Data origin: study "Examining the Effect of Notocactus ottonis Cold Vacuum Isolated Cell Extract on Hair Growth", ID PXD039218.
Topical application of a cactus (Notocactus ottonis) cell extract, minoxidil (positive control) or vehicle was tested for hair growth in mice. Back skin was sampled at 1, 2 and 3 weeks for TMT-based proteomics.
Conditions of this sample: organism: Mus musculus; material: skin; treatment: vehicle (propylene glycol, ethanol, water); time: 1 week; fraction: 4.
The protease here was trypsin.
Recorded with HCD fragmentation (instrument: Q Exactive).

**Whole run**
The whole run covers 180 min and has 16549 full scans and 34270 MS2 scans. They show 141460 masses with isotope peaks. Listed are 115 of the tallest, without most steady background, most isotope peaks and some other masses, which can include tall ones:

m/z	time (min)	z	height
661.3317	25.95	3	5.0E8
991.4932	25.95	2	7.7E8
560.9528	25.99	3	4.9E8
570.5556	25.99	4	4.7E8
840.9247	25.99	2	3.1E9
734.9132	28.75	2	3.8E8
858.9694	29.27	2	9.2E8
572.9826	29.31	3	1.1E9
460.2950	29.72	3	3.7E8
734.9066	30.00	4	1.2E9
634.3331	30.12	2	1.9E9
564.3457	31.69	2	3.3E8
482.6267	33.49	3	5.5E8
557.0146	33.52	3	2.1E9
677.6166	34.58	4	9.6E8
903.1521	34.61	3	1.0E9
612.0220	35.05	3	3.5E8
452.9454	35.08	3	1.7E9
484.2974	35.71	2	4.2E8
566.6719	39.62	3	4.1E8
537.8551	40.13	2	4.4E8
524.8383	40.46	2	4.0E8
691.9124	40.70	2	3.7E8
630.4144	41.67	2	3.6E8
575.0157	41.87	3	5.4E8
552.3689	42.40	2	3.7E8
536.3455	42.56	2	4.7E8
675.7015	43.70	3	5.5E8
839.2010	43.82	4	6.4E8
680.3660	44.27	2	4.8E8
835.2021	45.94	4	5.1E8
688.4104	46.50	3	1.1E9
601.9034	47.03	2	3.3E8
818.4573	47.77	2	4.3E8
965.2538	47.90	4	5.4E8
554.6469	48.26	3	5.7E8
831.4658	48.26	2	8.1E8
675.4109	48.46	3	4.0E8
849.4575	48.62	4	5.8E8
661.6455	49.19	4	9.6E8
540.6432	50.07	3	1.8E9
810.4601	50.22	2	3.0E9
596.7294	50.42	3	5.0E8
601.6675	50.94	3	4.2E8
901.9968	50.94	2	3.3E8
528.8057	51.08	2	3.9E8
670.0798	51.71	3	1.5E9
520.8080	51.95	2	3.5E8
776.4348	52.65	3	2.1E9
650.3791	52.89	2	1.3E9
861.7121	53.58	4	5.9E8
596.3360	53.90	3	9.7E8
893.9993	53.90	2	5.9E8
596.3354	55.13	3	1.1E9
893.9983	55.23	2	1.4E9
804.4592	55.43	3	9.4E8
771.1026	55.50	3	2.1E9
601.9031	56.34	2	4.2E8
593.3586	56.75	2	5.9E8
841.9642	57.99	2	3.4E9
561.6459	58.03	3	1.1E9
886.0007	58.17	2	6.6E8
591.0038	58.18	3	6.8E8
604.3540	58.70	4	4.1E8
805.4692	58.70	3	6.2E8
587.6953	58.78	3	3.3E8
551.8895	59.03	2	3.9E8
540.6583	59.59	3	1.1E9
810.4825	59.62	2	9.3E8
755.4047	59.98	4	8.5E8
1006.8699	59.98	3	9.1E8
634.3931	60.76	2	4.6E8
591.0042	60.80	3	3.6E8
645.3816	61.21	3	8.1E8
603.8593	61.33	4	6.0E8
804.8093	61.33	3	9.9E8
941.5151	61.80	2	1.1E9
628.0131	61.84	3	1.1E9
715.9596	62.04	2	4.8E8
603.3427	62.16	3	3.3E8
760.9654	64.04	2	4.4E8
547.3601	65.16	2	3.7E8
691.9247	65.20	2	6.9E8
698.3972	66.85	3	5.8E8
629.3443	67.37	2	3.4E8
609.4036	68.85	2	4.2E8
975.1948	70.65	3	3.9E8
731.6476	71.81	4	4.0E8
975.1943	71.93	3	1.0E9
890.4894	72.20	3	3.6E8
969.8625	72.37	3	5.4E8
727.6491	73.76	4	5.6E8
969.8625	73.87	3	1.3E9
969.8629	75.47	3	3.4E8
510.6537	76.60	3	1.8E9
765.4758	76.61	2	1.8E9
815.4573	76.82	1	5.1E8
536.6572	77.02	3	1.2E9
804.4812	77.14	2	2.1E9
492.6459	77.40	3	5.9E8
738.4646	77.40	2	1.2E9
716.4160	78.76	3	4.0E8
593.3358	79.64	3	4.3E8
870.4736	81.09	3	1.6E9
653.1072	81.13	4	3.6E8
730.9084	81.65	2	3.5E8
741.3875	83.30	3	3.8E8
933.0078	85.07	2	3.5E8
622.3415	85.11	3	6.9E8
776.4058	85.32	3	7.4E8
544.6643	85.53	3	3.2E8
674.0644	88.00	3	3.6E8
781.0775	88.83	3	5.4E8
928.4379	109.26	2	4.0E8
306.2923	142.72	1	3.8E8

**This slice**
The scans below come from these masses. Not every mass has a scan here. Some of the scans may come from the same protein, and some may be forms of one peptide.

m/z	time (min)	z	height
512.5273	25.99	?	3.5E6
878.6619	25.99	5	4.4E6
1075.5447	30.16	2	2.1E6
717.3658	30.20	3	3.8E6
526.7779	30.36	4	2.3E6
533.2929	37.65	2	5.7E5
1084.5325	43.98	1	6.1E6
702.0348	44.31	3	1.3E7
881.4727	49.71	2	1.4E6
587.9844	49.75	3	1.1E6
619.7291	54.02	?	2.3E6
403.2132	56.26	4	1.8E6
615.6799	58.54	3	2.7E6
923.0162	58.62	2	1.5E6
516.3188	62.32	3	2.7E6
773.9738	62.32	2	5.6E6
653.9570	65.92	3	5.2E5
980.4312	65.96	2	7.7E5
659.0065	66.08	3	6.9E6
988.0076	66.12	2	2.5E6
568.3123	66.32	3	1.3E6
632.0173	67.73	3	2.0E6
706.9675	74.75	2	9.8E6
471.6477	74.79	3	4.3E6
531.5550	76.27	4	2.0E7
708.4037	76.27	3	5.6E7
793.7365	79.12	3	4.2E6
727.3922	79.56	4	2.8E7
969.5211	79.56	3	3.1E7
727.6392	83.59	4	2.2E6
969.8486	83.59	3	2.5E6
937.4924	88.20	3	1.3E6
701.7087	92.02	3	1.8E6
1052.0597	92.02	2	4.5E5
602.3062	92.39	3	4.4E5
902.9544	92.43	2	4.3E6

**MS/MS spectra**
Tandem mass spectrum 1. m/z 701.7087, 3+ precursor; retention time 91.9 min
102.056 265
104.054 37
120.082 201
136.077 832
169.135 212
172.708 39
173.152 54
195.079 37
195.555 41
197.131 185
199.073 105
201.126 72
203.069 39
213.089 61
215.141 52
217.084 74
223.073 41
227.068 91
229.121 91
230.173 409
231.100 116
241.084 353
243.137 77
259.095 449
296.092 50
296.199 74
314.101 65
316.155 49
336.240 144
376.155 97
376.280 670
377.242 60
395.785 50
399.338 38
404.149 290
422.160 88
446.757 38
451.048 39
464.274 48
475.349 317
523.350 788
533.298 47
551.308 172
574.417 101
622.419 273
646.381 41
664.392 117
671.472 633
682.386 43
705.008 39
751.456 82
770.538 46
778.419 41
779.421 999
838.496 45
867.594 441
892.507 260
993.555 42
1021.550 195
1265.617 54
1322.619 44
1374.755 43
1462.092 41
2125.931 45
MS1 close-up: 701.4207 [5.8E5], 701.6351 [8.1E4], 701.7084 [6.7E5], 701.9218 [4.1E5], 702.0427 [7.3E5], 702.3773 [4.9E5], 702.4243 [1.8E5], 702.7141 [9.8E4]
Peak labels: 102.06 [imm E] | 120.08 [imm F] | 230.17 [tag ion] | 316.16 [internal SLD] | 376.28 [y1+] | 377.24 [b1+] | 464.27 [b2+] | 523.35 [y2+] | 533.30 [b3-H2O+] | 551.31 [b3+] | 622.42 [y3+] | 646.38 [b4-H2O+] | 664.39 [b4+] | 751.46 [y4+] | 779.42 [b5+] | 838.50 [y5+] | 892.51 [b6+] | 993.56 [a7+] | 1021.55 [b7+] | 1265.62 [b9+]
Ranked matches: {"[+229.1629]-FSSLDLEEDSEVFK[+229.1629]": "99%"}
From: PDZ and LIM domain protein 2 (Pdlim2, Q8R1G6, Mus musculus)

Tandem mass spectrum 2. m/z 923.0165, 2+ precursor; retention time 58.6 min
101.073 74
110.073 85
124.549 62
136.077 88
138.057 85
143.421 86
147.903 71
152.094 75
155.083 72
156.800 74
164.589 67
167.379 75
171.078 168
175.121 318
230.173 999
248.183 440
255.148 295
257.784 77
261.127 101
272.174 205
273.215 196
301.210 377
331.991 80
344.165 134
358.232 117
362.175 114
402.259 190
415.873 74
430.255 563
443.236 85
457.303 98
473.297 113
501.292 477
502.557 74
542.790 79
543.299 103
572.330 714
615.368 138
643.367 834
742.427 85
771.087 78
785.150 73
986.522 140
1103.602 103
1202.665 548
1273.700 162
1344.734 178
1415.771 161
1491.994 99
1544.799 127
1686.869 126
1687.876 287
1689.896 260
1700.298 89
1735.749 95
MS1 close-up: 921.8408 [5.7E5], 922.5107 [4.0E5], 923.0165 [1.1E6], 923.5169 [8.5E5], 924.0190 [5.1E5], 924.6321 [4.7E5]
Peak labels: 101.07 [imm Q] | 136.08 [imm Y] | 175.12 [y1+] | 230.17 [tag ion] | 255.15 [y2-NH3+] | 261.13 [internal PY] | 272.17 [y2+] | 273.22 [a1+] | 301.21 [b1+] | 344.17 [internal PYT-H2O] | 362.18 [internal PYT] | 402.26 [a2+] | 430.26 [b2+] | 473.30 [a3+] | 501.29 [b3+] | 572.33 [b4+] | 615.37 [a5+] | 643.37 [b5+] | 742.43 [y7+] | 986.52 [b8-H2O+] | 1103.60 [b9+] | 1202.67 [y11+] | 1273.70 [y12+] | 1344.73 [y13+]
Ranked matches: {"[+229.1629]-AEAAAPYTVLAQSAPR": "99%"}
From: Latent-transforming growth factor beta-binding protein 4 (Ltbp4, Q8K4G1, Mus musculus)

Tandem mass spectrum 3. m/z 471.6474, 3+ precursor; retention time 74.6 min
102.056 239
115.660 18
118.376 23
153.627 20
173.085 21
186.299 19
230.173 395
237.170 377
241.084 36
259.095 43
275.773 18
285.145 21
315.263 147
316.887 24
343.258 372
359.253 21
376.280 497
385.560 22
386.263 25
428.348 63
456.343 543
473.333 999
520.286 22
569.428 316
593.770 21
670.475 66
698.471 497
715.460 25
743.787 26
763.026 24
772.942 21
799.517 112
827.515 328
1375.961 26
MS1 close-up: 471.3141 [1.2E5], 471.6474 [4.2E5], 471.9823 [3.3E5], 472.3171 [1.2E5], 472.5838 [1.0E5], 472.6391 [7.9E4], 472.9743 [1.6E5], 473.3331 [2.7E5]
Peak labels: 102.06 [imm E] | 230.17 [tag ion] | 237.17 [y2++] | 241.08 [internal EE-H2O] | 259.10 [internal EE] | 315.26 [a1+] | 343.26 [b1+] | 359.25 [y1-NH3+] | 376.28 [y1+] | 428.35 [a2+] | 456.34 [b2+] | 473.33 [y2+] | 569.43 [b3+] | 670.48 [a4+] | 698.47 [b4+] | 715.46 [y4+] | 799.52 [a5+] | 827.52 [b5+]
Ranked matches: {"[+229.1629]-IIIEELPK[+229.1629]": "99%"}
From: Collagen triple helix repeat-containing protein 1 (Cthrc1, Q9D1D6, Mus musculus)

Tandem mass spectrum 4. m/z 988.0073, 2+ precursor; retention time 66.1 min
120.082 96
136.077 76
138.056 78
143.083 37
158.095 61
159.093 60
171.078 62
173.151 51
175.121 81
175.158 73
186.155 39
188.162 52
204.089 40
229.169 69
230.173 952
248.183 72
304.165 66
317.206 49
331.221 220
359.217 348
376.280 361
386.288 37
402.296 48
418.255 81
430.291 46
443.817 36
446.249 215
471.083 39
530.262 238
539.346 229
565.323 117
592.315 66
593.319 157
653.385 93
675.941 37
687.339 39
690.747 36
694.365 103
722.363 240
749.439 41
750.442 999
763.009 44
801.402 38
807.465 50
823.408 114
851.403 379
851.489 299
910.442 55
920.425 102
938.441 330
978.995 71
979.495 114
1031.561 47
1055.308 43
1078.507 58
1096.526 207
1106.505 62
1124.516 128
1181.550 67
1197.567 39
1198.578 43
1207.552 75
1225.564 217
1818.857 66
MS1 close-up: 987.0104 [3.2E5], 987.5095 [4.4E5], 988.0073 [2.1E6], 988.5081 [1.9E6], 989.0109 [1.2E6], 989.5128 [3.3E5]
Peak labels: 120.08 [imm F] | 136.08 [imm Y] | 159.09 [imm W] | 230.17 [tag ion] | 331.22 [a1+] | 359.22 [b1+] | 376.28 [y1+] | 418.26 [a2+] | 446.25 [b2+] | 539.35 [y2+] | 565.32 [a3+] | 593.32 [b3+] | 653.39 [y3+] | 694.37 [a4+] | 722.36 [b4+] | 750.44 [y4+] | 823.41 [a5+] | 851.40 [b5+] | 851.49 [y5+] | 910.44 [a6+] | 920.43 [b6-H2O+] | 938.44 [b6+] | 979.00 [precursor-H2O++] | 979.50 [precursor-NH3++] | 1096.53 [a7+] | 1106.51 [b7-H2O+] | 1124.52 [b7+] | 1197.57 [a8+] | 1198.58 [a8+ 13C] | 1207.55 [b8-H2O+] | 1225.56 [b8+]
Ranked matches: {"[+229.1629]-ESFEESWTPNYK[+229.1629]": "99%"}
From: Collagen triple helix repeat-containing protein 1 (Cthrc1, Q9D1D6, Mus musculus)

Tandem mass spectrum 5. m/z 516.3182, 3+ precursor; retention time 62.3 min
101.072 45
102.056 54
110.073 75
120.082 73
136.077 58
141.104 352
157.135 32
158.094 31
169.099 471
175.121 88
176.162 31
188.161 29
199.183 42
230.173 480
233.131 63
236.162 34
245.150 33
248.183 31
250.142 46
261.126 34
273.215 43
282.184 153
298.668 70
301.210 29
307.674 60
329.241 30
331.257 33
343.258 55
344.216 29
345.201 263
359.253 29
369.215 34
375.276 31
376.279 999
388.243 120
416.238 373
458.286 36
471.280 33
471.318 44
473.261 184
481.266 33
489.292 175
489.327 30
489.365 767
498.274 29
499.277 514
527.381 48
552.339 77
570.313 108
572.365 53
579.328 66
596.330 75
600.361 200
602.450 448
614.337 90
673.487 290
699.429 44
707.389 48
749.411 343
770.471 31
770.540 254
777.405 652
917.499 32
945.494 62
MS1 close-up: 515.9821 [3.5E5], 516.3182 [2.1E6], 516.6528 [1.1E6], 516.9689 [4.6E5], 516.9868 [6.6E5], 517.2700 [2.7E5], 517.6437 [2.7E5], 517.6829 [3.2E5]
Peak labels: 136.08 [imm Y] | 141.10 [internal PA-CO] | 169.10 [internal PA] | 230.17 [tag ion] | 233.13 [internal PY-CO] | 261.13 [internal PY] | 282.18 [internal PAL] | 345.20 [b1+] | 359.25 [y1-NH3+] | 376.28 [y1+] | 388.24 [a2+] | 416.24 [b2+] | 489.29 [a3+] | 489.37 [y2+] | 499.28 [b3-H2O+] | 596.33 [b4-H2O+] | 602.45 [y3+] | 614.34 [b4+] | 673.49 [y4+] | 749.41 [a5+] | 770.54 [y5+] | 777.41 [b5+] | 917.50 [a7+] | 945.49 [b7+]
Ranked matches: {"[+229.1629]-DATPYPALIK[+229.1629]": "99%"}
From: Insulin-degrading enzyme (Ide, Q9JHR7, Mus musculus)

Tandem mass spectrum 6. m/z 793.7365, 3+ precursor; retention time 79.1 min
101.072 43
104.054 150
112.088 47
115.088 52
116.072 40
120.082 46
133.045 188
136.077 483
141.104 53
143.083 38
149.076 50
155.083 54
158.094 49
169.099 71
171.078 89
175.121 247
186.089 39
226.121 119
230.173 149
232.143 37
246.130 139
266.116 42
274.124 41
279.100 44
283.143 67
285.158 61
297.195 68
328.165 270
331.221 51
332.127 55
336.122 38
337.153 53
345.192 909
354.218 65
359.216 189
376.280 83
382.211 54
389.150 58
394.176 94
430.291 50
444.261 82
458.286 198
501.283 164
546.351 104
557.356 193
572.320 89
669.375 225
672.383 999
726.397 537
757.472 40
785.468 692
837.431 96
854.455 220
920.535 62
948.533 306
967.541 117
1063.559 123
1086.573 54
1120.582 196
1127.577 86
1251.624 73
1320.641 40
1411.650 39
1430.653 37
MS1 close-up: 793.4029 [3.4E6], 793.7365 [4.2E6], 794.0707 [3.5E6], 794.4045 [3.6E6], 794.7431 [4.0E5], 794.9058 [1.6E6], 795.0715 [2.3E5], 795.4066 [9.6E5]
Peak labels: 101.07 [imm Q] | 104.05 [imm M] | 112.09 [imm R-NH3] | 133.05 [imm C(cam)] | 136.08 [imm Y] | 141.10 [internal PA-CO] | 143.08 [internal P[+15.9949]G-CO] | 155.08 [internal GP] | 158.09 [y1-NH3+] | 169.10 [internal PA] | 171.08 [internal P[+15.9949]G] | 175.12 [y1+] | 186.09 [internal QG] | 226.12 [internal GPA] | 230.17 [tag ion] | 232.14 [y2+] | 246.13 [internal C[+57.0215]L-CO] | 274.12 [internal C[+57.0215]L] | 283.14 [internal QGP] | 328.17 [y3-NH3+] | 331.22 [a1+] | 345.19 [y3+] | 359.22 [b1+] | 430.29 [a2+] | 444.26 [y4+] | 458.29 [b2+] | 501.28 [y5+] | 557.36 [b3+] | 572.32 [y6+] | 669.38 [y7+] | 672.38 [b4+] | 726.40 [y8+] | 757.47 [a5+] | 785.47 [b5+] | 837.43 [y9-NH3+] | 854.46 [y9+] | 920.54 [a6+] | 948.53 [b6+] | 967.54 [y10+] | 1127.58 [y11+]
Ranked matches: {"[+229.1629]-EVVDLYNGMC[+57.0215]LQGPAGVP[+15.9949]GR as its M+2 isotope": "55%", "other": "45%"}
From: Collagen triple helix repeat-containing protein 1 (Cthrc1, Q9D1D6, Mus musculus), if the peptide is right

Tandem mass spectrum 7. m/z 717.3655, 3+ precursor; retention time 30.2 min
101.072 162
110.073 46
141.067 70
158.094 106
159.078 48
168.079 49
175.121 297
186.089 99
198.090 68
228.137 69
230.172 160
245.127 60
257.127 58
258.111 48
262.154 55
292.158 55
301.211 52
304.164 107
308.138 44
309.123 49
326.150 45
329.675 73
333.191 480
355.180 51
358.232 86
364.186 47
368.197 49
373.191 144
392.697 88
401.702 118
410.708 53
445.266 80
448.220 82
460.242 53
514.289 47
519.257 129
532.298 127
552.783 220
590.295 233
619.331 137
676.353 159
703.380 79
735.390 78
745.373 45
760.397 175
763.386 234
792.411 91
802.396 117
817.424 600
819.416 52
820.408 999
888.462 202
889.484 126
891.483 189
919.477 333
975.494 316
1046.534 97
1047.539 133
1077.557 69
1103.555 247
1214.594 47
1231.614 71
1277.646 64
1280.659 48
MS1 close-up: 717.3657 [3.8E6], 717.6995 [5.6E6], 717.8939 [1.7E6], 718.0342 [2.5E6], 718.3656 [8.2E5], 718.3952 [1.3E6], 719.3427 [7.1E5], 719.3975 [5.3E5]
Peak labels: 101.07 [imm Q] | 141.07 [internal AS-H2O] | 158.09 [y1-NH3+] | 159.08 [internal AS] | 175.12 [y1+] | 186.09 [internal QG] | 228.14 [internal VQ] | 230.17 [tag ion] | 245.13 [y2-NH3+] | 257.13 [internal QGA] | 258.11 [internal AAD] | 262.15 [y2+] | 301.21 [b1+] | 333.19 [y3+] | 358.23 [b2+] | 445.27 [b3+] | 448.22 [y4+] | 514.29 [b4-H2O+] | 519.26 [y5+] | 532.30 [b4+] | 590.30 [y6+] | 619.33 [b5+] | 676.35 [b6+] | 703.38 [y7+] | 735.39 [a7+] | 745.37 [b7-H2O+] | 760.40 [y8+] | 763.39 [b7+] | 792.41 [a8+] | 802.40 [b8-H2O+] | 817.42 [y9+] | 820.41 [b8+] | 888.46 [y10+] | 891.48 [a9+] | 919.48 [b9+] | 975.49 [y11+] | 1046.53 [y12+] | 1047.54 [b10+] | 1103.56 [y13+] | 1214.59 [y14-NH3+] | 1231.61 [y14+]
Ranked matches: {"[+229.1629]-AGSSSGSGVQGASAGGLAADASR": "99%"}
From: Filaggrin (Flg, P11088, Mus musculus)

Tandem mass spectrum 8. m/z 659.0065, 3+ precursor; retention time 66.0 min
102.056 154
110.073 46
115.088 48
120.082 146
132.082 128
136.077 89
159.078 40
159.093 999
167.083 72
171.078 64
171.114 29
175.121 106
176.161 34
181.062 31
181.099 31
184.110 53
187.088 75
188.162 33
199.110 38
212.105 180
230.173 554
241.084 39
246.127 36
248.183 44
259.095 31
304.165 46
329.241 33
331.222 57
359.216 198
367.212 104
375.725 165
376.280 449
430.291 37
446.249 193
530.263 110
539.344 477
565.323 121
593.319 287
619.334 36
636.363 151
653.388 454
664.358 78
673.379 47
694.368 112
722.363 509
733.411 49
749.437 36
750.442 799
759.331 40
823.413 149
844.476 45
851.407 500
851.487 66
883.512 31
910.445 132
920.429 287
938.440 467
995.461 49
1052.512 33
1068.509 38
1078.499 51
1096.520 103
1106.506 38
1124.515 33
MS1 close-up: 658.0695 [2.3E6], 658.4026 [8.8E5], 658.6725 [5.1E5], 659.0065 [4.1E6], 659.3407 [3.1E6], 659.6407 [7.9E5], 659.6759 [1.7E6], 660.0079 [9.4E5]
Same neutral mass as scan 4, at another charge and at about the same time. Recurring here: that scan's b5+, b6+, b7+, y1+, y2+, y3+, y4+ and y5+.
Peak labels: 102.06 [imm E] | 120.08 [imm F] | 136.08 [imm Y] | 159.09 [imm W] | 171.11 [internal TP-CO] | 181.10 [internal TP-H2O] | 184.11 [internal PN-CO] | 199.11 [internal TP] | 212.11 [internal PN] | 230.17 [tag ion] | 241.08 [internal EE-H2O] | 259.10 [internal EE] | 331.22 [a1+] | 359.22 [b1+] | 367.21 [y4-NH3++] | 375.73 [y4++] | 376.28 [y1+] | 446.25 [b2+] | 539.34 [y2+] | 565.32 [a3+] | 593.32 [b3+] | 636.36 [y3-NH3+] | 653.39 [y3+] | 694.37 [a4+] | 722.36 [b4+] | 733.41 [y4-NH3+] | 750.44 [y4+] | 823.41 [a5+] | 851.41 [b5+] | 851.49 [y5+] | 910.45 [a6+] | 920.43 [b6-H2O+] | 938.44 [b6+] | 1096.52 [a7+] | 1106.51 [b7-H2O+] | 1124.52 [b7+]
Ranked matches: {"[+229.1629]-ESFEESWTPNYK[+229.1629]": "99%"}
From: Collagen triple helix repeat-containing protein 1 (Cthrc1, Q9D1D6, Mus musculus)

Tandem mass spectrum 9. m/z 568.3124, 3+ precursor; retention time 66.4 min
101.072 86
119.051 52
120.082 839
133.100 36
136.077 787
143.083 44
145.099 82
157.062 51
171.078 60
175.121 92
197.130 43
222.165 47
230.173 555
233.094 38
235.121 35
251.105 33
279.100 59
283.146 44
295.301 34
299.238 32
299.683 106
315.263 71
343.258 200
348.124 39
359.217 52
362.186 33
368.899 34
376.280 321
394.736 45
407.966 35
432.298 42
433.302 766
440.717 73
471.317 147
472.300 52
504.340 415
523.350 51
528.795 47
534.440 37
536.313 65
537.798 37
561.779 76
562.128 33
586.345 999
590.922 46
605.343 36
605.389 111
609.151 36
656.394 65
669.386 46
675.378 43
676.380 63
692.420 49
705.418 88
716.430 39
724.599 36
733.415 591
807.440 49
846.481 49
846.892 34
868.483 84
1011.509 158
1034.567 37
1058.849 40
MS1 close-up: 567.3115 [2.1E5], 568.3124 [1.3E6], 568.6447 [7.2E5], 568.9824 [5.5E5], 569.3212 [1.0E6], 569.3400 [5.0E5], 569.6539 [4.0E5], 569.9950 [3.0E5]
Peak labels: 101.07 [imm Q] | 120.08 [imm F] | 136.08 [imm Y] | 230.17 [tag ion] | 251.11 [internal YD-CO] | 279.10 [internal YD] | 315.26 [a1+] | 343.26 [b1+] | 376.28 [y1+] | 433.30 [y2+] | 471.32 [b2+] | 504.34 [y3+] | 586.35 [b3+] | 605.39 [y4+] | 692.42 [y5+] | 705.42 [a4+] | 733.42 [b4+] | 1011.51 [b6+]
Ranked matches: {"[+229.1629]-LQDFYDSTAGK[+229.1629]": "99%"}
From: 5'-deoxynucleotidase HDDC2 (Hddc2, Q3SXD3, Mus musculus)

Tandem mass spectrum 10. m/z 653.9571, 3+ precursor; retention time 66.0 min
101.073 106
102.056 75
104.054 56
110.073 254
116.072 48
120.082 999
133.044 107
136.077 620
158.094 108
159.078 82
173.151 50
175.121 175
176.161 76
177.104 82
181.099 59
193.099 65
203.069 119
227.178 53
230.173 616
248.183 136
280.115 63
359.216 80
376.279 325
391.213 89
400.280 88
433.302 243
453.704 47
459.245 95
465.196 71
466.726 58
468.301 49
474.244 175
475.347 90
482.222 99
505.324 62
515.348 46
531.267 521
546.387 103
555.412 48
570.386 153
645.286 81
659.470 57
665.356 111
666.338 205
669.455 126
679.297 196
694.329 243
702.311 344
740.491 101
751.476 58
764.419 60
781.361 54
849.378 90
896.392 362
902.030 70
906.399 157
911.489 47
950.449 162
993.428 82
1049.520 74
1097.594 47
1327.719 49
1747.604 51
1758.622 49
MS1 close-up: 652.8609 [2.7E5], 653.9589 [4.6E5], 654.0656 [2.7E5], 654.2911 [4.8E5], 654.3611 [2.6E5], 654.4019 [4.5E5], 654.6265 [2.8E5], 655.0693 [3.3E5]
Peak labels: 102.06 [imm E] | 120.08 [imm F] | 133.04 [imm C(cam)] | 136.08 [imm Y] | 158.09 [y1-NH3+] | 159.08 [internal AS] | 175.12 [y1+] | 203.07 [internal SD] | 230.17 [tag ion] | 359.22 [b1+] | 453.70 [y7++] | 465.20 [y3-NH3+] | 474.24 [b2+] | 482.22 [y3+] | 531.27 [b3+] | 645.29 [y4+] | 666.34 [a4+] | 694.33 [b4+] | 702.31 [y5+] | 781.36 [b5+] | 849.38 [y6+] | 896.39 [b6+] | 906.40 [y7+] | 993.43 [y8+]
Ranked matches: {"[+229.1629]-EDGYSDASGFGYC[+57.0215]FR": "99%"}
From: Latent-transforming growth factor beta-binding protein 4 (Ltbp4, Q8K4G1, Mus musculus)

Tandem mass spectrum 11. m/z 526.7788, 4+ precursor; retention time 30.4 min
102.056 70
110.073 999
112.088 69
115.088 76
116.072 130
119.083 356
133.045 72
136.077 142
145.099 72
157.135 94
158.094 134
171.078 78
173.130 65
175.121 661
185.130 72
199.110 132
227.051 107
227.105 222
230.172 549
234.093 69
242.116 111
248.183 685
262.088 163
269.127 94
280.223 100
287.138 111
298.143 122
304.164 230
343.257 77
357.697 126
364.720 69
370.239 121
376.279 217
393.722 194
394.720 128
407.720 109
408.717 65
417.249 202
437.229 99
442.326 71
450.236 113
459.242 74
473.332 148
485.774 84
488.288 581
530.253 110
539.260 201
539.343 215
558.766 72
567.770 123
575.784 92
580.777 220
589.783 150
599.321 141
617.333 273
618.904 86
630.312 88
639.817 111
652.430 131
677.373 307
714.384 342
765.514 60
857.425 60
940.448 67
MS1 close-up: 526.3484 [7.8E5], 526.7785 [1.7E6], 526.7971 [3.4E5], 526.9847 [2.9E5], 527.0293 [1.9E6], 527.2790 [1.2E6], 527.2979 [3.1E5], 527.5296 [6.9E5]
Peak labels: 102.06 [imm E] | 110.07 [imm H] | 112.09 [imm R-NH3] | 133.05 [imm C(cam)] | 136.08 [imm Y] | 157.14 [internal AL-CO] | 158.09 [y1-NH3+] | 175.12 [y1+] | 185.13 [internal AL] | 199.11 [internal PE-CO] | 227.11 [internal PE] | 230.17 [tag ion] | 287.14 [y2-NH3+] | 298.14 [internal PEA] | 304.16 [y2+] | 357.70 [y6++] | 417.25 [y3+] | 488.29 [y4+] | 530.25 [b7-H2O++] | 539.26 [b7++] | 580.78 [b8-H2O++] | 589.78 [b8++] | 599.32 [y5-H2O+] | 617.33 [y5+] | 630.31 [b9-H2O++] | 714.38 [y6+] | 940.45 [b6+]
Ranked matches: {"[+229.1629]-TC[+57.0215]AYTNHTVLPEALER": "99%"}
From: Glycogen phosphorylase, muscle form (Pygm, Q9WUB3, Mus musculus) (or a close relative)

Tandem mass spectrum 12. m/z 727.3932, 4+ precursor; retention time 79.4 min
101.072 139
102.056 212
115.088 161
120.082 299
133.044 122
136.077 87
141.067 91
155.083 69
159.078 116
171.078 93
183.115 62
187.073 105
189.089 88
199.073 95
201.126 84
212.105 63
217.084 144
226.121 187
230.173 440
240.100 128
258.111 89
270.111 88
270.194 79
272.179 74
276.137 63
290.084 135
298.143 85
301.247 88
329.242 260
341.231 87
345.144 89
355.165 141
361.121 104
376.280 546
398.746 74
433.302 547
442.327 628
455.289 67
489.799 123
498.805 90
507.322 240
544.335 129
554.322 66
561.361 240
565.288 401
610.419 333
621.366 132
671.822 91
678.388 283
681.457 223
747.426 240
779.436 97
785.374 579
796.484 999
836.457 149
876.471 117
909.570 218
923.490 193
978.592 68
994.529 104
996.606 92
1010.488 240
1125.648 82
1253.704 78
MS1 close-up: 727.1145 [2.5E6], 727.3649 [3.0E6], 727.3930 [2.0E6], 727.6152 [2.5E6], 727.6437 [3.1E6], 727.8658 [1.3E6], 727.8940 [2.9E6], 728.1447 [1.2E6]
Peak labels: 101.07 [imm Q] | 102.06 [imm E] | 141.07 [internal GT-H2O] | 159.08 [internal GT] | 171.08 [internal ST-H2O] | 183.12 [internal LS-H2O] | 187.07 [internal AD] | 189.09 [internal ST] | 199.07 [internal SE-H2O] | 201.13 [internal LS] | 217.08 [internal SE] | 230.17 [tag ion] | 240.10 [internal EQ-H2O] | 258.11 [internal EQ] | 301.25 [a1+] | 329.24 [b1+] | 345.14 [internal SEQ] | 355.17 [internal PAAD] | 376.28 [y1+] | 442.33 [b2+] | 507.32 [y2+] | 610.42 [b4+] | 621.37 [y3+] | 678.39 [y4+] | 681.46 [b5+] | 779.44 [y5+] | 796.48 [b6+] | 836.46 [y6+] | 909.57 [b7+] | 923.49 [y7+] | 978.59 [b8-H2O+] | 994.53 [y8+] | 996.61 [b8+] | 1125.65 [b9+] | 1253.70 [b10+]
Ranked matches: {"[+229.1629]-VIPAADLSEQISTAGTEASGTGNMK[+229.1629]": "99%"}
From: Glycogen phosphorylase, muscle form (Pygm, Q9WUB3, Mus musculus)

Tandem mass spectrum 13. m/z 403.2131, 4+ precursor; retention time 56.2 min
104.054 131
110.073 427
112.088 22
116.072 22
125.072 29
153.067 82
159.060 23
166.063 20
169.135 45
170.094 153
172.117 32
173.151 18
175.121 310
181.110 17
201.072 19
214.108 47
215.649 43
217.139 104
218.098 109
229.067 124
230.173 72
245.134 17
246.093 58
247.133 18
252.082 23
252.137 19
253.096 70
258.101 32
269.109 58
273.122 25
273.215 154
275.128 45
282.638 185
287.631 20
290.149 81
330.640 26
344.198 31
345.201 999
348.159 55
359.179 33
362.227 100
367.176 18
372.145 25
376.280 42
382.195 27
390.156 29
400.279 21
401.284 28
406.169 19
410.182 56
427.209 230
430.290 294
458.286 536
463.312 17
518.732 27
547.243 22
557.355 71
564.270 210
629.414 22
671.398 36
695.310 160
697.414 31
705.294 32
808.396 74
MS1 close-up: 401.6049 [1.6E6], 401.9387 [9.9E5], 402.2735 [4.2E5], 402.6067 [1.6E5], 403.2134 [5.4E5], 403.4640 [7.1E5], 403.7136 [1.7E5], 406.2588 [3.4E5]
Peak labels: 104.05 [imm M] | 110.07 [imm H] | 112.09 [imm R-NH3] | 175.12 [y1+] | 214.11 [y3++] | 217.14 [internal ML-CO] | 218.10 [internal NM-CO] | 230.17 [tag ion] | 245.13 [internal ML] | 246.09 [internal NM] | 247.13 [internal HH-CO] | 253.10 [internal HD] | 269.11 [internal MH] | 273.12 [y2-NH3+] | 275.13 [internal HH] | 282.64 [y4++] | 290.15 [y2+] | 345.20 [b1+] | 348.16 [y5++] | 359.18 [internal NML] | 382.20 [internal LMH] | 390.16 [internal HHD] | 406.17 [internal MHH] | 410.18 [y3-NH3+] | 427.21 [y3+] | 430.29 [a2+] | 458.29 [b2+] | 518.73 [y8-NH3++] | 547.24 [y4-NH3+] | 557.36 [b3+] | 564.27 [y4+] | 671.40 [b4+] | 695.31 [y5+] | 808.40 [y6+]
Ranked matches: {"[+229.1629]-DIVNMLMHHDR": "99%"}
From: Glycogen phosphorylase, muscle form (Pygm, Q9WUB3, Mus musculus)

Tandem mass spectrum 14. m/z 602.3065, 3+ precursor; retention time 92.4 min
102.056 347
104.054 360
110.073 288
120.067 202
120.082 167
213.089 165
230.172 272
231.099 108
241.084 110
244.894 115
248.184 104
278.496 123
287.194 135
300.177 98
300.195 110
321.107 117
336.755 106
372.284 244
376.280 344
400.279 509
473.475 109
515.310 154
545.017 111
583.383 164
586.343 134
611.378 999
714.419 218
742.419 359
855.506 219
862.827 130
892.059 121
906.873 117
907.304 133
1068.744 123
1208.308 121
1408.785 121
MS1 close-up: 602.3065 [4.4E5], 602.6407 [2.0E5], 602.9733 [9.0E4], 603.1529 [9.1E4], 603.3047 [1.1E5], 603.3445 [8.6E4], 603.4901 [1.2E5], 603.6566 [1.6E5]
Peak labels: 102.06 [y1-H2O+] | 104.05 [imm M] | 120.07 [y1+] | 230.17 [tag ion] | 231.10 [y2-H2O+] | 287.19 [b1+] | 372.28 [a2+] | 400.28 [b2+] | 583.38 [a4+] | 611.38 [b4+] | 714.42 [a5+] | 742.42 [b5+] | 855.51 [b6+]
Ranked matches: {"[+229.1629]-GIPNMLLNDEETET": "90%"}
From: Multifunctional methyltransferase subunit TRM112-like protein (Trmt112, Q9DCG9, Mus musculus)

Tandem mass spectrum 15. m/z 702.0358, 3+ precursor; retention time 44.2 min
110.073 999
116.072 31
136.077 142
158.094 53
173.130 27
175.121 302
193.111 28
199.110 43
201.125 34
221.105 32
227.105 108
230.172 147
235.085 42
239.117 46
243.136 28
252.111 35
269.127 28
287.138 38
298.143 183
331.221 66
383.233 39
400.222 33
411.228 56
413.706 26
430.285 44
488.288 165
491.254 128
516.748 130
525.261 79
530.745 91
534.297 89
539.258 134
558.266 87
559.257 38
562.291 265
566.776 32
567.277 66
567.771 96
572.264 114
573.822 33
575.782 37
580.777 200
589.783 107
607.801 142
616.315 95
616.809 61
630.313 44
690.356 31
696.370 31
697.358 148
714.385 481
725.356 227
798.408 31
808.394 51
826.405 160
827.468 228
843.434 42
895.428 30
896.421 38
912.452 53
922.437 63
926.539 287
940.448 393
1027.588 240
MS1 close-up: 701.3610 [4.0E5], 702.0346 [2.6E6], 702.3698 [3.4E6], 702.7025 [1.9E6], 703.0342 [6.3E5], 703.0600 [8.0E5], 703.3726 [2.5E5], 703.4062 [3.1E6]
The same neutral mass as scan 11, at another charge, but 14 min later. Shared peaks include that scan's b6+, b7++, b8++, y1+, y4+ and y6+.
Peak labels: 110.07 [imm H] | 136.08 [imm Y] | 158.09 [y1-NH3+] | 173.13 [internal TV-CO] | 175.12 [y1+] | 199.11 [internal PE-CO] | 201.13 [internal TV] | 221.11 [internal HT-H2O] | 227.11 [internal PE] | 230.17 [tag ion] | 239.12 [internal HT] | 243.14 [internal LE] | 252.11 [internal NH] | 287.14 [y2-NH3+] | 298.14 [internal PEA] | 331.22 [b1+] | 400.22 [y3-NH3+] | 411.23 [internal LPEA] | 488.29 [y4+] | 491.25 [b2+] | 530.75 [b7-NH3++] | 534.30 [a3+] | 539.26 [b7++] | 562.29 [b3+] | 573.82 [y10-H2O++] | 580.78 [b8-H2O++] | 589.78 [b8++] | 630.31 [b9-H2O++] | 696.37 [y6-H2O+] | 697.36 [y6-NH3+] | 714.39 [y6+] | 725.36 [b4+] | 798.41 [a5+] | 808.39 [b5-H2O+] | 826.41 [b5+] | 827.47 [y7+] | 912.45 [a6+] | 922.44 [b6-H2O+] | 926.54 [y8+] | 940.45 [b6+] | 1027.59 [y9+]
Ranked matches: {"[+229.1629]-TC[+57.0215]AYTNHTVLPEALER": "99%"}
From: Glycogen phosphorylase, muscle form (Pygm, Q9WUB3, Mus musculus) (or a close relative)

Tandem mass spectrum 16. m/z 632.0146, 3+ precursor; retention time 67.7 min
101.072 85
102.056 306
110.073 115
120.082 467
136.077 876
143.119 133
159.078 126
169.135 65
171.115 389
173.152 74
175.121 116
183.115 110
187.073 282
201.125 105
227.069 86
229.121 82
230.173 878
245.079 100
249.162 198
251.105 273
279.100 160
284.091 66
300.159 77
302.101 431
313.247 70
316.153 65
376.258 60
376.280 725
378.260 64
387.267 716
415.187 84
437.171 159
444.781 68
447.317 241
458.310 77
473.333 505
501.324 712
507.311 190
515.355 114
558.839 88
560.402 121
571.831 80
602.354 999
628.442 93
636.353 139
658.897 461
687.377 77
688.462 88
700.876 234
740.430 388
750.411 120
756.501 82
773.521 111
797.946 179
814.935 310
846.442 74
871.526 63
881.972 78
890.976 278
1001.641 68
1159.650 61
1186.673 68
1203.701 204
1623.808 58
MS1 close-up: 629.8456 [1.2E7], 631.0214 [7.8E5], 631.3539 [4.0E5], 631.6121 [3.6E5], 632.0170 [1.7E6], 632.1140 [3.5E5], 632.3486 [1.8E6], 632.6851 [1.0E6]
Peak labels: 101.07 [imm Q] | 102.06 [imm E] | 136.08 [imm Y] | 143.12 [a2+] | 159.08 [internal GE-CO] | 171.12 [b2+] | 183.12 [internal IS-H2O] | 187.07 [internal GE] | 201.13 [internal IS] | 227.07 [internal ED-H2O] | 229.12 [internal DL] | 230.17 [tag ion] | 245.08 [internal ED] | 251.11 [internal DY-CO] | 279.10 [internal DY] | 284.09 [internal GED-H2O] | 300.16 [b3+] | 302.10 [internal GED] | 316.15 [internal ISD] | 376.28 [y1+] | 387.27 [y4++] | 415.19 [b4+] | 444.78 [y5++] | 501.32 [y6++] | 515.36 [y2-NH3+] | 558.84 [y7++] | 602.35 [y8++] | 628.44 [y3-NH3+] | 658.90 [y9++] | 740.43 [y10++] | 756.50 [y4-NH3+] | 773.52 [y4+] | 797.95 [y11++] | 871.53 [y5-NH3+] | 881.97 [y13-H2O++] | 890.98 [y13++] | 1001.64 [y6+] | 1186.67 [y8-NH3+] | 1203.70 [y8+]
Ranked matches: {"IGEDYISDLDQLRK[+229.1629]": "99%"}
From: Glycogen phosphorylase, muscle form (Pygm, Q9WUB3, Mus musculus)

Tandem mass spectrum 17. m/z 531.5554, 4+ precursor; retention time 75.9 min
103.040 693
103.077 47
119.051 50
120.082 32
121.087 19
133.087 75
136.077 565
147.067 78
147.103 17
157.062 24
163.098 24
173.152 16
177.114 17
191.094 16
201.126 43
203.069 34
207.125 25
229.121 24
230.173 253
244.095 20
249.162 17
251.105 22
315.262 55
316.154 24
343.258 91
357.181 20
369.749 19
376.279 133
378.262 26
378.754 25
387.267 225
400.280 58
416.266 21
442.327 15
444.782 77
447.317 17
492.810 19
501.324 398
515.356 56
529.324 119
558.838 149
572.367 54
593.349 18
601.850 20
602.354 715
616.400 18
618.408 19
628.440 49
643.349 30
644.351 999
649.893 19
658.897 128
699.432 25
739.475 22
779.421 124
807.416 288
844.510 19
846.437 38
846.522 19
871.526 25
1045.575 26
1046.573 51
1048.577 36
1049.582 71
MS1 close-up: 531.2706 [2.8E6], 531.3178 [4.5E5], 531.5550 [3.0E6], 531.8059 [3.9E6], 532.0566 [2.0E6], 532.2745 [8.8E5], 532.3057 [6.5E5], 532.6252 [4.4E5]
Relative to scan 16, this peptide measures about 229.17 Da heavier. The peaks in common include that scan's y1+, y4++, y5++, y6++, y7++, y8++ and y9++. Shifted by that mass: that scan's b2+ to 400.28, b3+ to 529.32, b4+ to 644.35.
Peak labels: 136.08 [imm Y] | 201.13 [internal IS] | 203.07 [internal SD] | 229.12 [internal DL] | 230.17 [tag ion] | 244.10 [internal DQ] | 315.26 [a1+] | 316.15 [internal ISD] | 343.26 [b1+] | 357.18 [internal LDQ] | 376.28 [y1+] | 378.75 [y4-NH3++] | 387.27 [y4++] | 400.28 [b2+] | 444.78 [y5++] | 492.81 [y6-NH3++] | 501.32 [y6++] | 515.36 [y2-NH3+] | 529.32 [b3+] | 558.84 [y7++] | 593.35 [y8-H2O++] | 602.35 [y8++] | 628.44 [y3-NH3+] | 644.35 [b4+] | 649.89 [y9-H2O++] | 658.90 [y9++] | 779.42 [a5+] | 807.42 [b5+] | 871.53 [y5-NH3+]
Ranked matches: {"[+229.1629]-IGEDYISDLDQLRK[+229.1629]": "99%"}
From: Glycogen phosphorylase, muscle form (Pygm, Q9WUB3, Mus musculus)

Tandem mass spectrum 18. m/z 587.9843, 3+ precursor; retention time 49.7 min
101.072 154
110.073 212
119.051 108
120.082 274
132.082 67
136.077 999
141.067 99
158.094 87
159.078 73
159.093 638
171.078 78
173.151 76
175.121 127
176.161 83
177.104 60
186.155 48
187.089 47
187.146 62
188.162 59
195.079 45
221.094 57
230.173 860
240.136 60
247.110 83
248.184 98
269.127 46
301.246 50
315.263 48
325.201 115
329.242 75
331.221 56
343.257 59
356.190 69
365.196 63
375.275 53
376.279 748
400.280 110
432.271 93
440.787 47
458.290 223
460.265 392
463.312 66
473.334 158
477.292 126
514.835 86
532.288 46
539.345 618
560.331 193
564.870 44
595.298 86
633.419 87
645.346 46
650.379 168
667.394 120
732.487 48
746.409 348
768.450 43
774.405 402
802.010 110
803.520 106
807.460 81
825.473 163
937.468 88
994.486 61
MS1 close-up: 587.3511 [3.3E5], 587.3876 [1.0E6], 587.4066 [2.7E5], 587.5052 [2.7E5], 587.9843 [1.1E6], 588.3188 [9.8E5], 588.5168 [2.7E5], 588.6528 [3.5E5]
Peak labels: 101.07 [imm Q] | 136.08 [imm Y] | 141.07 [internal GT-H2O] | 159.08 [internal GT] | 159.09 [imm W] | 221.09 [internal YG] | 230.17 [tag ion] | 331.22 [b1+] | 376.28 [y1+] | 432.27 [a2+] | 460.27 [b2+] | 539.35 [y2+] | 560.33 [a3+] | 650.38 [y3-NH3+] | 746.41 [a4+] | 768.45 [y4+] | 774.41 [b4+] | 807.46 [y5-H2O+] | 825.47 [y5+] | 937.47 [b5+] | 994.49 [b6+]
Ranked matches: {"[+229.1629]-TEQWYGTQYK[+229.1629]": "99%"}
From: Insulin-degrading enzyme (Ide, Q9JHR7, Mus musculus)

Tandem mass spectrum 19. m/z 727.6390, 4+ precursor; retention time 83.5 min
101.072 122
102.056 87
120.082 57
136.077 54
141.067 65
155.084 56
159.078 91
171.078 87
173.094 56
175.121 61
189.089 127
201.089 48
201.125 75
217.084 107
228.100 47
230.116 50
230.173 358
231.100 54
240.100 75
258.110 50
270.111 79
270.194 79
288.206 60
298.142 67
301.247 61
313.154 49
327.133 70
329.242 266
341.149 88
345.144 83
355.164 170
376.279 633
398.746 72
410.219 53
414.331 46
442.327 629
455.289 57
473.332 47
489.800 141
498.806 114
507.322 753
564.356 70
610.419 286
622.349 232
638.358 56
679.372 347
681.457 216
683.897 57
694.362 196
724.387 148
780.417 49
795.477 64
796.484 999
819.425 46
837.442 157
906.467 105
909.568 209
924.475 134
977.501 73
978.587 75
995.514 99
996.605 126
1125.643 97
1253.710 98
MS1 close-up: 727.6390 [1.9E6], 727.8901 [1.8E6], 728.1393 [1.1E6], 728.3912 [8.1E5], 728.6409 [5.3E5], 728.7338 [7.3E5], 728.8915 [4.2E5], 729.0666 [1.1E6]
Relative to scan 12, this peptide measures about 0.98 Da heavier. Shared peaks include that scan's b5+, b6+, b7+, b8+, b9+, b10+, y1+ and y2+. Moved by the same mass: scan 12's y3+ to 622.35, y4+ to 679.37, y5+ to 780.42, y6+ to 837.44, y7+ to 924.48.
Peak labels: 101.07 [imm Q] | 102.06 [imm E] | 141.07 [internal GT-H2O] | 155.08 [internal TA-H2O] | 159.08 [internal GT] | 171.08 [internal ST-H2O] | 173.09 [internal TA] | 189.09 [internal ST] | 201.09 [internal EA] | 201.13 [internal LS] | 217.08 [internal SE] | 230.12 [internal TAG] | 230.17 [tag ion] | 231.10 [internal TE] | 240.10 [internal EQ-H2O] | 258.11 [internal EQ] | 301.25 [a1+] | 327.13 [internal SEQ-H2O] | 329.24 [b1+] | 345.14 [internal SEQ] | 355.16 [internal PAAD] | 376.28 [y1+] | 410.22 [y6-H2O++] | 414.33 [a2+] | 442.33 [b2+] | 507.32 [y2+] | 610.42 [b4+] | 622.35 [y3+] | 679.37 [y4+] | 681.46 [b5+] | 780.42 [y5+] | 796.48 [b6+] | 819.43 [y6-H2O+] | 837.44 [y6+] | 906.47 [y7-H2O+] | 909.57 [b7+] | 924.48 [y7+] | 977.50 [y8-H2O+] | 978.59 [b8-H2O+] | 995.51 [y8+] | 996.61 [b8+] | 1125.64 [b9+] | 1253.71 [b10+]
Ranked matches: {"[+229.1629]-VIPAADLSEQISTAGTEASGTGN[+0.9840]MK[+229.1629]": "99%"}
From: Glycogen phosphorylase, muscle form (Pygm, Q9WUB3, Mus musculus)

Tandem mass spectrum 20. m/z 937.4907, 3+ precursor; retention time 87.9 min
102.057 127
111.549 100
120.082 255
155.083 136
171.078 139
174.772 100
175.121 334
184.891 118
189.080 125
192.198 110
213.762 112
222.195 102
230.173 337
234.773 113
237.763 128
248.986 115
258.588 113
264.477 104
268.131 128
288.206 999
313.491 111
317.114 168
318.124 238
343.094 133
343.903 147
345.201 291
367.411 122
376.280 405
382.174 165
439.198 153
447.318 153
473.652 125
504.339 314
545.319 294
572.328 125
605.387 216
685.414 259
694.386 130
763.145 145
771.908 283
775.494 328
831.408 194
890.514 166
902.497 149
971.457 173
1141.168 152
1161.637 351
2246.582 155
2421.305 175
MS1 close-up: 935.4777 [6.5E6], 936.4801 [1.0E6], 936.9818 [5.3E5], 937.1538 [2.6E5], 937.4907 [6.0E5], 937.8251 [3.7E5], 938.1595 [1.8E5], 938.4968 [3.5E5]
Peak labels: nothing assigned
Ranked matches: unknown

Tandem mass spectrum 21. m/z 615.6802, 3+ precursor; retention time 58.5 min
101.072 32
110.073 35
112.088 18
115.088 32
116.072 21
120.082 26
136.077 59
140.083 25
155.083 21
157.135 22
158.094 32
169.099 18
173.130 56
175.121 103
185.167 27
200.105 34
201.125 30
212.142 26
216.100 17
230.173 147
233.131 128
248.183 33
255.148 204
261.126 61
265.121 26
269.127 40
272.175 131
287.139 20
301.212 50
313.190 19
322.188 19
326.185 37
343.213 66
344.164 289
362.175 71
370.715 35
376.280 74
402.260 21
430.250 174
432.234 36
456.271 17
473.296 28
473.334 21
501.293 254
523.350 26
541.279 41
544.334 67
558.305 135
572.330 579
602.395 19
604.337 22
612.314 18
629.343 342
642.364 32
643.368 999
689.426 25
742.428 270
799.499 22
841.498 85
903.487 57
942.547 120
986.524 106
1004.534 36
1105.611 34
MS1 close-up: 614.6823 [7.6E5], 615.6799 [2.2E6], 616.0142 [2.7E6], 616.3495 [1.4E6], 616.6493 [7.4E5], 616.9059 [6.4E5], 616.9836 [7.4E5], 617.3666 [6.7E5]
The same neutral mass as scan 2, at another charge and at about the same time. Recurring here: scan 2's b1+, b2+, b3+, b4+, b5+, y1+, y2+ and y7+.
Peak labels: 101.07 [imm Q] | 112.09 [imm R-NH3] | 136.08 [imm Y] | 158.09 [y1-NH3+] | 169.10 [internal AP] | 173.13 [internal TV-CO] | 175.12 [y1+] | 200.11 [internal AQ] | 201.13 [internal TV] | 216.10 [internal QS] | 230.17 [tag ion] | 233.13 [internal PY-CO] | 255.15 [y2-NH3+] | 261.13 [internal PY] | 265.12 [internal YT] | 269.13 [internal AQS-H2O] | 272.18 [y2+] | 287.14 [internal AQS] | 301.21 [b1+] | 313.19 [internal LAQ] | 326.19 [y3-NH3+] | 343.21 [y3+] | 344.16 [internal PYT-H2O] | 362.18 [internal PYT] | 402.26 [a2+] | 430.25 [b2+] | 473.30 [a3+] | 501.29 [b3+] | 541.28 [y5-NH3+] | 544.33 [a4+] | 558.31 [y5+] | 572.33 [b4+] | 612.31 [y6-NH3+] | 629.34 [y6+] | 643.37 [b5+] | 742.43 [y7+] | 841.50 [y8+] | 903.49 [b7+] | 942.55 [y9+] | 986.52 [b8-H2O+] | 1004.53 [b8+] | 1105.61 [y10+]
Ranked matches: {"[+229.1629]-AEAAAPYTVLAQSAPR": "99%"}
From: Latent-transforming growth factor beta-binding protein 4 (Ltbp4, Q8K4G1, Mus musculus)

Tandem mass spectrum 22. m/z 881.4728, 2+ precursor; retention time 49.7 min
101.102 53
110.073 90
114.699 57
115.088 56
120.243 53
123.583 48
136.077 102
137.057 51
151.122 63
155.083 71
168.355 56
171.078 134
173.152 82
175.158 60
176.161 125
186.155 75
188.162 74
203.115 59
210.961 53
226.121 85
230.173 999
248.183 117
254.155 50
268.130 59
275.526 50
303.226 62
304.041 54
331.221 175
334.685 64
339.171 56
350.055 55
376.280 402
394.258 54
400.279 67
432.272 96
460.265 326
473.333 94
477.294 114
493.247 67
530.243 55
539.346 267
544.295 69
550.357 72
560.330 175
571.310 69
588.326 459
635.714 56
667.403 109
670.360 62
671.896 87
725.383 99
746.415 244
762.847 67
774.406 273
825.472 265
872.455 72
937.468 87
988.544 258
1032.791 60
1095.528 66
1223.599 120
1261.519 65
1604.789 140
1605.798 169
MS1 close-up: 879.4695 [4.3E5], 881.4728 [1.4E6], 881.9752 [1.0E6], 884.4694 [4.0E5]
The same neutral mass as scan 18, at another charge and at about the same time. Shared peaks include that scan's b1+, b2+, b4+, b5+, y1+, y2+ and y5+.
Peak labels: 136.08 [imm Y] | 230.17 [tag ion] | 303.23 [a1+] | 331.22 [b1+] | 376.28 [y1+] | 432.27 [a2+] | 460.27 [b2+] | 539.35 [y2+] | 560.33 [a3+] | 588.33 [b3+] | 667.40 [y3+] | 746.42 [a4+] | 774.41 [b4+] | 825.47 [y5+] | 872.46 [precursor-H2O++] | 937.47 [b5+] | 988.54 [y6+] | 1095.53 [b7+] | 1223.60 [b8+]
Ranked matches: {"[+229.1629]-TEQWYGTQYK[+229.1629]": "99%"}
From: Insulin-degrading enzyme (Ide, Q9JHR7, Mus musculus)

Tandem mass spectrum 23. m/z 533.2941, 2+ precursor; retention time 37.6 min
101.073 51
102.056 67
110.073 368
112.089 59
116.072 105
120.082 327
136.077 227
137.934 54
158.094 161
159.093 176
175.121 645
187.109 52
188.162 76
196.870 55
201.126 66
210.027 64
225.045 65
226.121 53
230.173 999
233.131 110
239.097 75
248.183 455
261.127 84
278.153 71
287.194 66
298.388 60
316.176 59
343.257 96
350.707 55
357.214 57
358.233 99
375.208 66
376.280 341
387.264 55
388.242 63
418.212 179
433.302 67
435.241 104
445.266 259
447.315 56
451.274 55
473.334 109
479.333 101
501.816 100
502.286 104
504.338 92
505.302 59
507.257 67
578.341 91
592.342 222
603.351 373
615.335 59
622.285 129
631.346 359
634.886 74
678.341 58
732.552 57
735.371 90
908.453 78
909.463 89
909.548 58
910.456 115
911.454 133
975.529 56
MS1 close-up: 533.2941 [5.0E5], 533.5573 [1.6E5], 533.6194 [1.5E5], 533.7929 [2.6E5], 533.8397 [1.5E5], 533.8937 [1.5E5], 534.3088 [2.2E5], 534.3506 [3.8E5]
Peak labels: 112.09 [imm R-NH3] | 136.08 [imm Y] | 158.09 [y1-NH3+] | 159.09 [imm W] | 175.12 [y1+] | 230.17 [tag ion] | 287.19 [b1+] | 388.24 [b2+] | 418.21 [y3-NH3+] | 435.24 [y3+] | 445.27 [b3+] | 603.35 [a4+] | 631.35 [b4+] | 678.34 [y5+]
Ranked matches: {"[+229.1629]-GTGWPYR": "90%"}
From: Latent-transforming growth factor beta-binding protein 4 (Ltbp4, Q8K4G1, Mus musculus)

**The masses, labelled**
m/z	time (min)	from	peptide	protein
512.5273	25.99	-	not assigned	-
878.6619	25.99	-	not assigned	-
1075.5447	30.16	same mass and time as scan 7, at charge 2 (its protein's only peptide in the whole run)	[+229.1629]-AGSSSGSGVQGASAGGLAADASR	Flg (rests on one peptide)
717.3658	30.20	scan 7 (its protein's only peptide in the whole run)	[+229.1629]-AGSSSGSGVQGASAGGLAADASR	Flg (rests on one peptide)
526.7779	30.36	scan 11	[+229.1629]-TC[+57.0215]AYTNHTVLPEALER	Pygm (or a close relative)
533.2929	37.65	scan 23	[+229.1629]-GTGWPYR	Ltbp4
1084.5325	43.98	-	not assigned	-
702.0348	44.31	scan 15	[+229.1629]-TC[+57.0215]AYTNHTVLPEALER	Pygm (or a close relative)
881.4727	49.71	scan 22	[+229.1629]-TEQWYGTQYK[+229.1629]	Ide
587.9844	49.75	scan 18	[+229.1629]-TEQWYGTQYK[+229.1629]	Ide
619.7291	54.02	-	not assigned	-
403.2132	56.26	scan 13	[+229.1629]-DIVNMLMHHDR	Pygm
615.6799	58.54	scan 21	[+229.1629]-AEAAAPYTVLAQSAPR	Ltbp4
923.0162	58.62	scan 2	[+229.1629]-AEAAAPYTVLAQSAPR	Ltbp4
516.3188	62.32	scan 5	[+229.1629]-DATPYPALIK[+229.1629]	Ide
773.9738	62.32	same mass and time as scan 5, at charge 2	[+229.1629]-DATPYPALIK[+229.1629]	Ide
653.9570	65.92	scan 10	[+229.1629]-EDGYSDASGFGYC[+57.0215]FR	Ltbp4
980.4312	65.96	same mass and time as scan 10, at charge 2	[+229.1629]-EDGYSDASGFGYC[+57.0215]FR	Ltbp4
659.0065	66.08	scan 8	[+229.1629]-ESFEESWTPNYK[+229.1629]	Cthrc1
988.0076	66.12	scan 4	[+229.1629]-ESFEESWTPNYK[+229.1629]	Cthrc1
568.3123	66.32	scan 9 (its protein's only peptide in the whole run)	[+229.1629]-LQDFYDSTAGK[+229.1629]	Hddc2 (rests on one peptide)
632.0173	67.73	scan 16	IGEDYISDLDQLRK[+229.1629]	Pygm
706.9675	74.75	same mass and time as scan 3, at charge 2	[+229.1629]-IIIEELPK[+229.1629]	Cthrc1
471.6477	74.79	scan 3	[+229.1629]-IIIEELPK[+229.1629]	Cthrc1
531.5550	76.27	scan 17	[+229.1629]-IGEDYISDLDQLRK[+229.1629]	Pygm
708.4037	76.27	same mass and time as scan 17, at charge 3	[+229.1629]-IGEDYISDLDQLRK[+229.1629]	Pygm
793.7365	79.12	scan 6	[+229.1629]-EVVDLYNGMC[+57.0215]LQGPAGVP[+15.9949]GR as its M+2 isotope (uncertain)	Cthrc1, if the peptide is right
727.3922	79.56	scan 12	[+229.1629]-VIPAADLSEQISTAGTEASGTGNMK[+229.1629]	Pygm
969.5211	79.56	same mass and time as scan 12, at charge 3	[+229.1629]-VIPAADLSEQISTAGTEASGTGNMK[+229.1629]	Pygm
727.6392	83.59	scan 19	[+229.1629]-VIPAADLSEQISTAGTEASGTGN[+0.9840]MK[+229.1629]	Pygm
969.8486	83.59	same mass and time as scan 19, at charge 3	[+229.1629]-VIPAADLSEQISTAGTEASGTGN[+0.9840]MK[+229.1629]	Pygm
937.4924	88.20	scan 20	not assigned	-
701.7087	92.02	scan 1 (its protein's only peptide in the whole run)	[+229.1629]-FSSLDLEEDSEVFK[+229.1629]	Pdlim2 (rests on one peptide)
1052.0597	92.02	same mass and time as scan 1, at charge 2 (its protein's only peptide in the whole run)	[+229.1629]-FSSLDLEEDSEVFK[+229.1629]	Pdlim2 (rests on one peptide)
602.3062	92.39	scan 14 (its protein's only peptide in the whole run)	[+229.1629]-GIPNMLLNDEETET	Trmt112 (rests on one peptide)
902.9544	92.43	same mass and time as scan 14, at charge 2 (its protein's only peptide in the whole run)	[+229.1629]-GIPNMLLNDEETET	Trmt112 (rests on one peptide)

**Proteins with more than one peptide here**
- Scans 2, 10, 21 and 23: 3 peptides of Latent-transforming growth factor beta-binding protein 4 (Ltbp4, Q8K4G1, Mus musculus). These scans cover residues 260-290 and 1537-1543 of its 1666 residues.
- Scans 3, 4 and 8: 2 peptides of Collagen triple helix repeat-containing protein 1 (Cthrc1, Q9D1D6, Mus musculus). These scans cover residues 98-109 and 238-245 of its 245 residues. Scan 6 may belong here too.
- Scans 5, 18 and 22: 2 peptides of Insulin-degrading enzyme (Ide, Q9JHR7, Mus musculus). These scans cover residues 492-501 and 543-552 of its 1019 residues.
- Scans 11, 12, 13, 15, 16, 17 and 19: 4 peptides of Glycogen phosphorylase, muscle form (Pygm, Q9WUB3, Mus musculus). These scans cover residues 372-387, 508-521, 657-681 and 761-771 of its 842 residues. 1 of the peptides could also come from a close relative.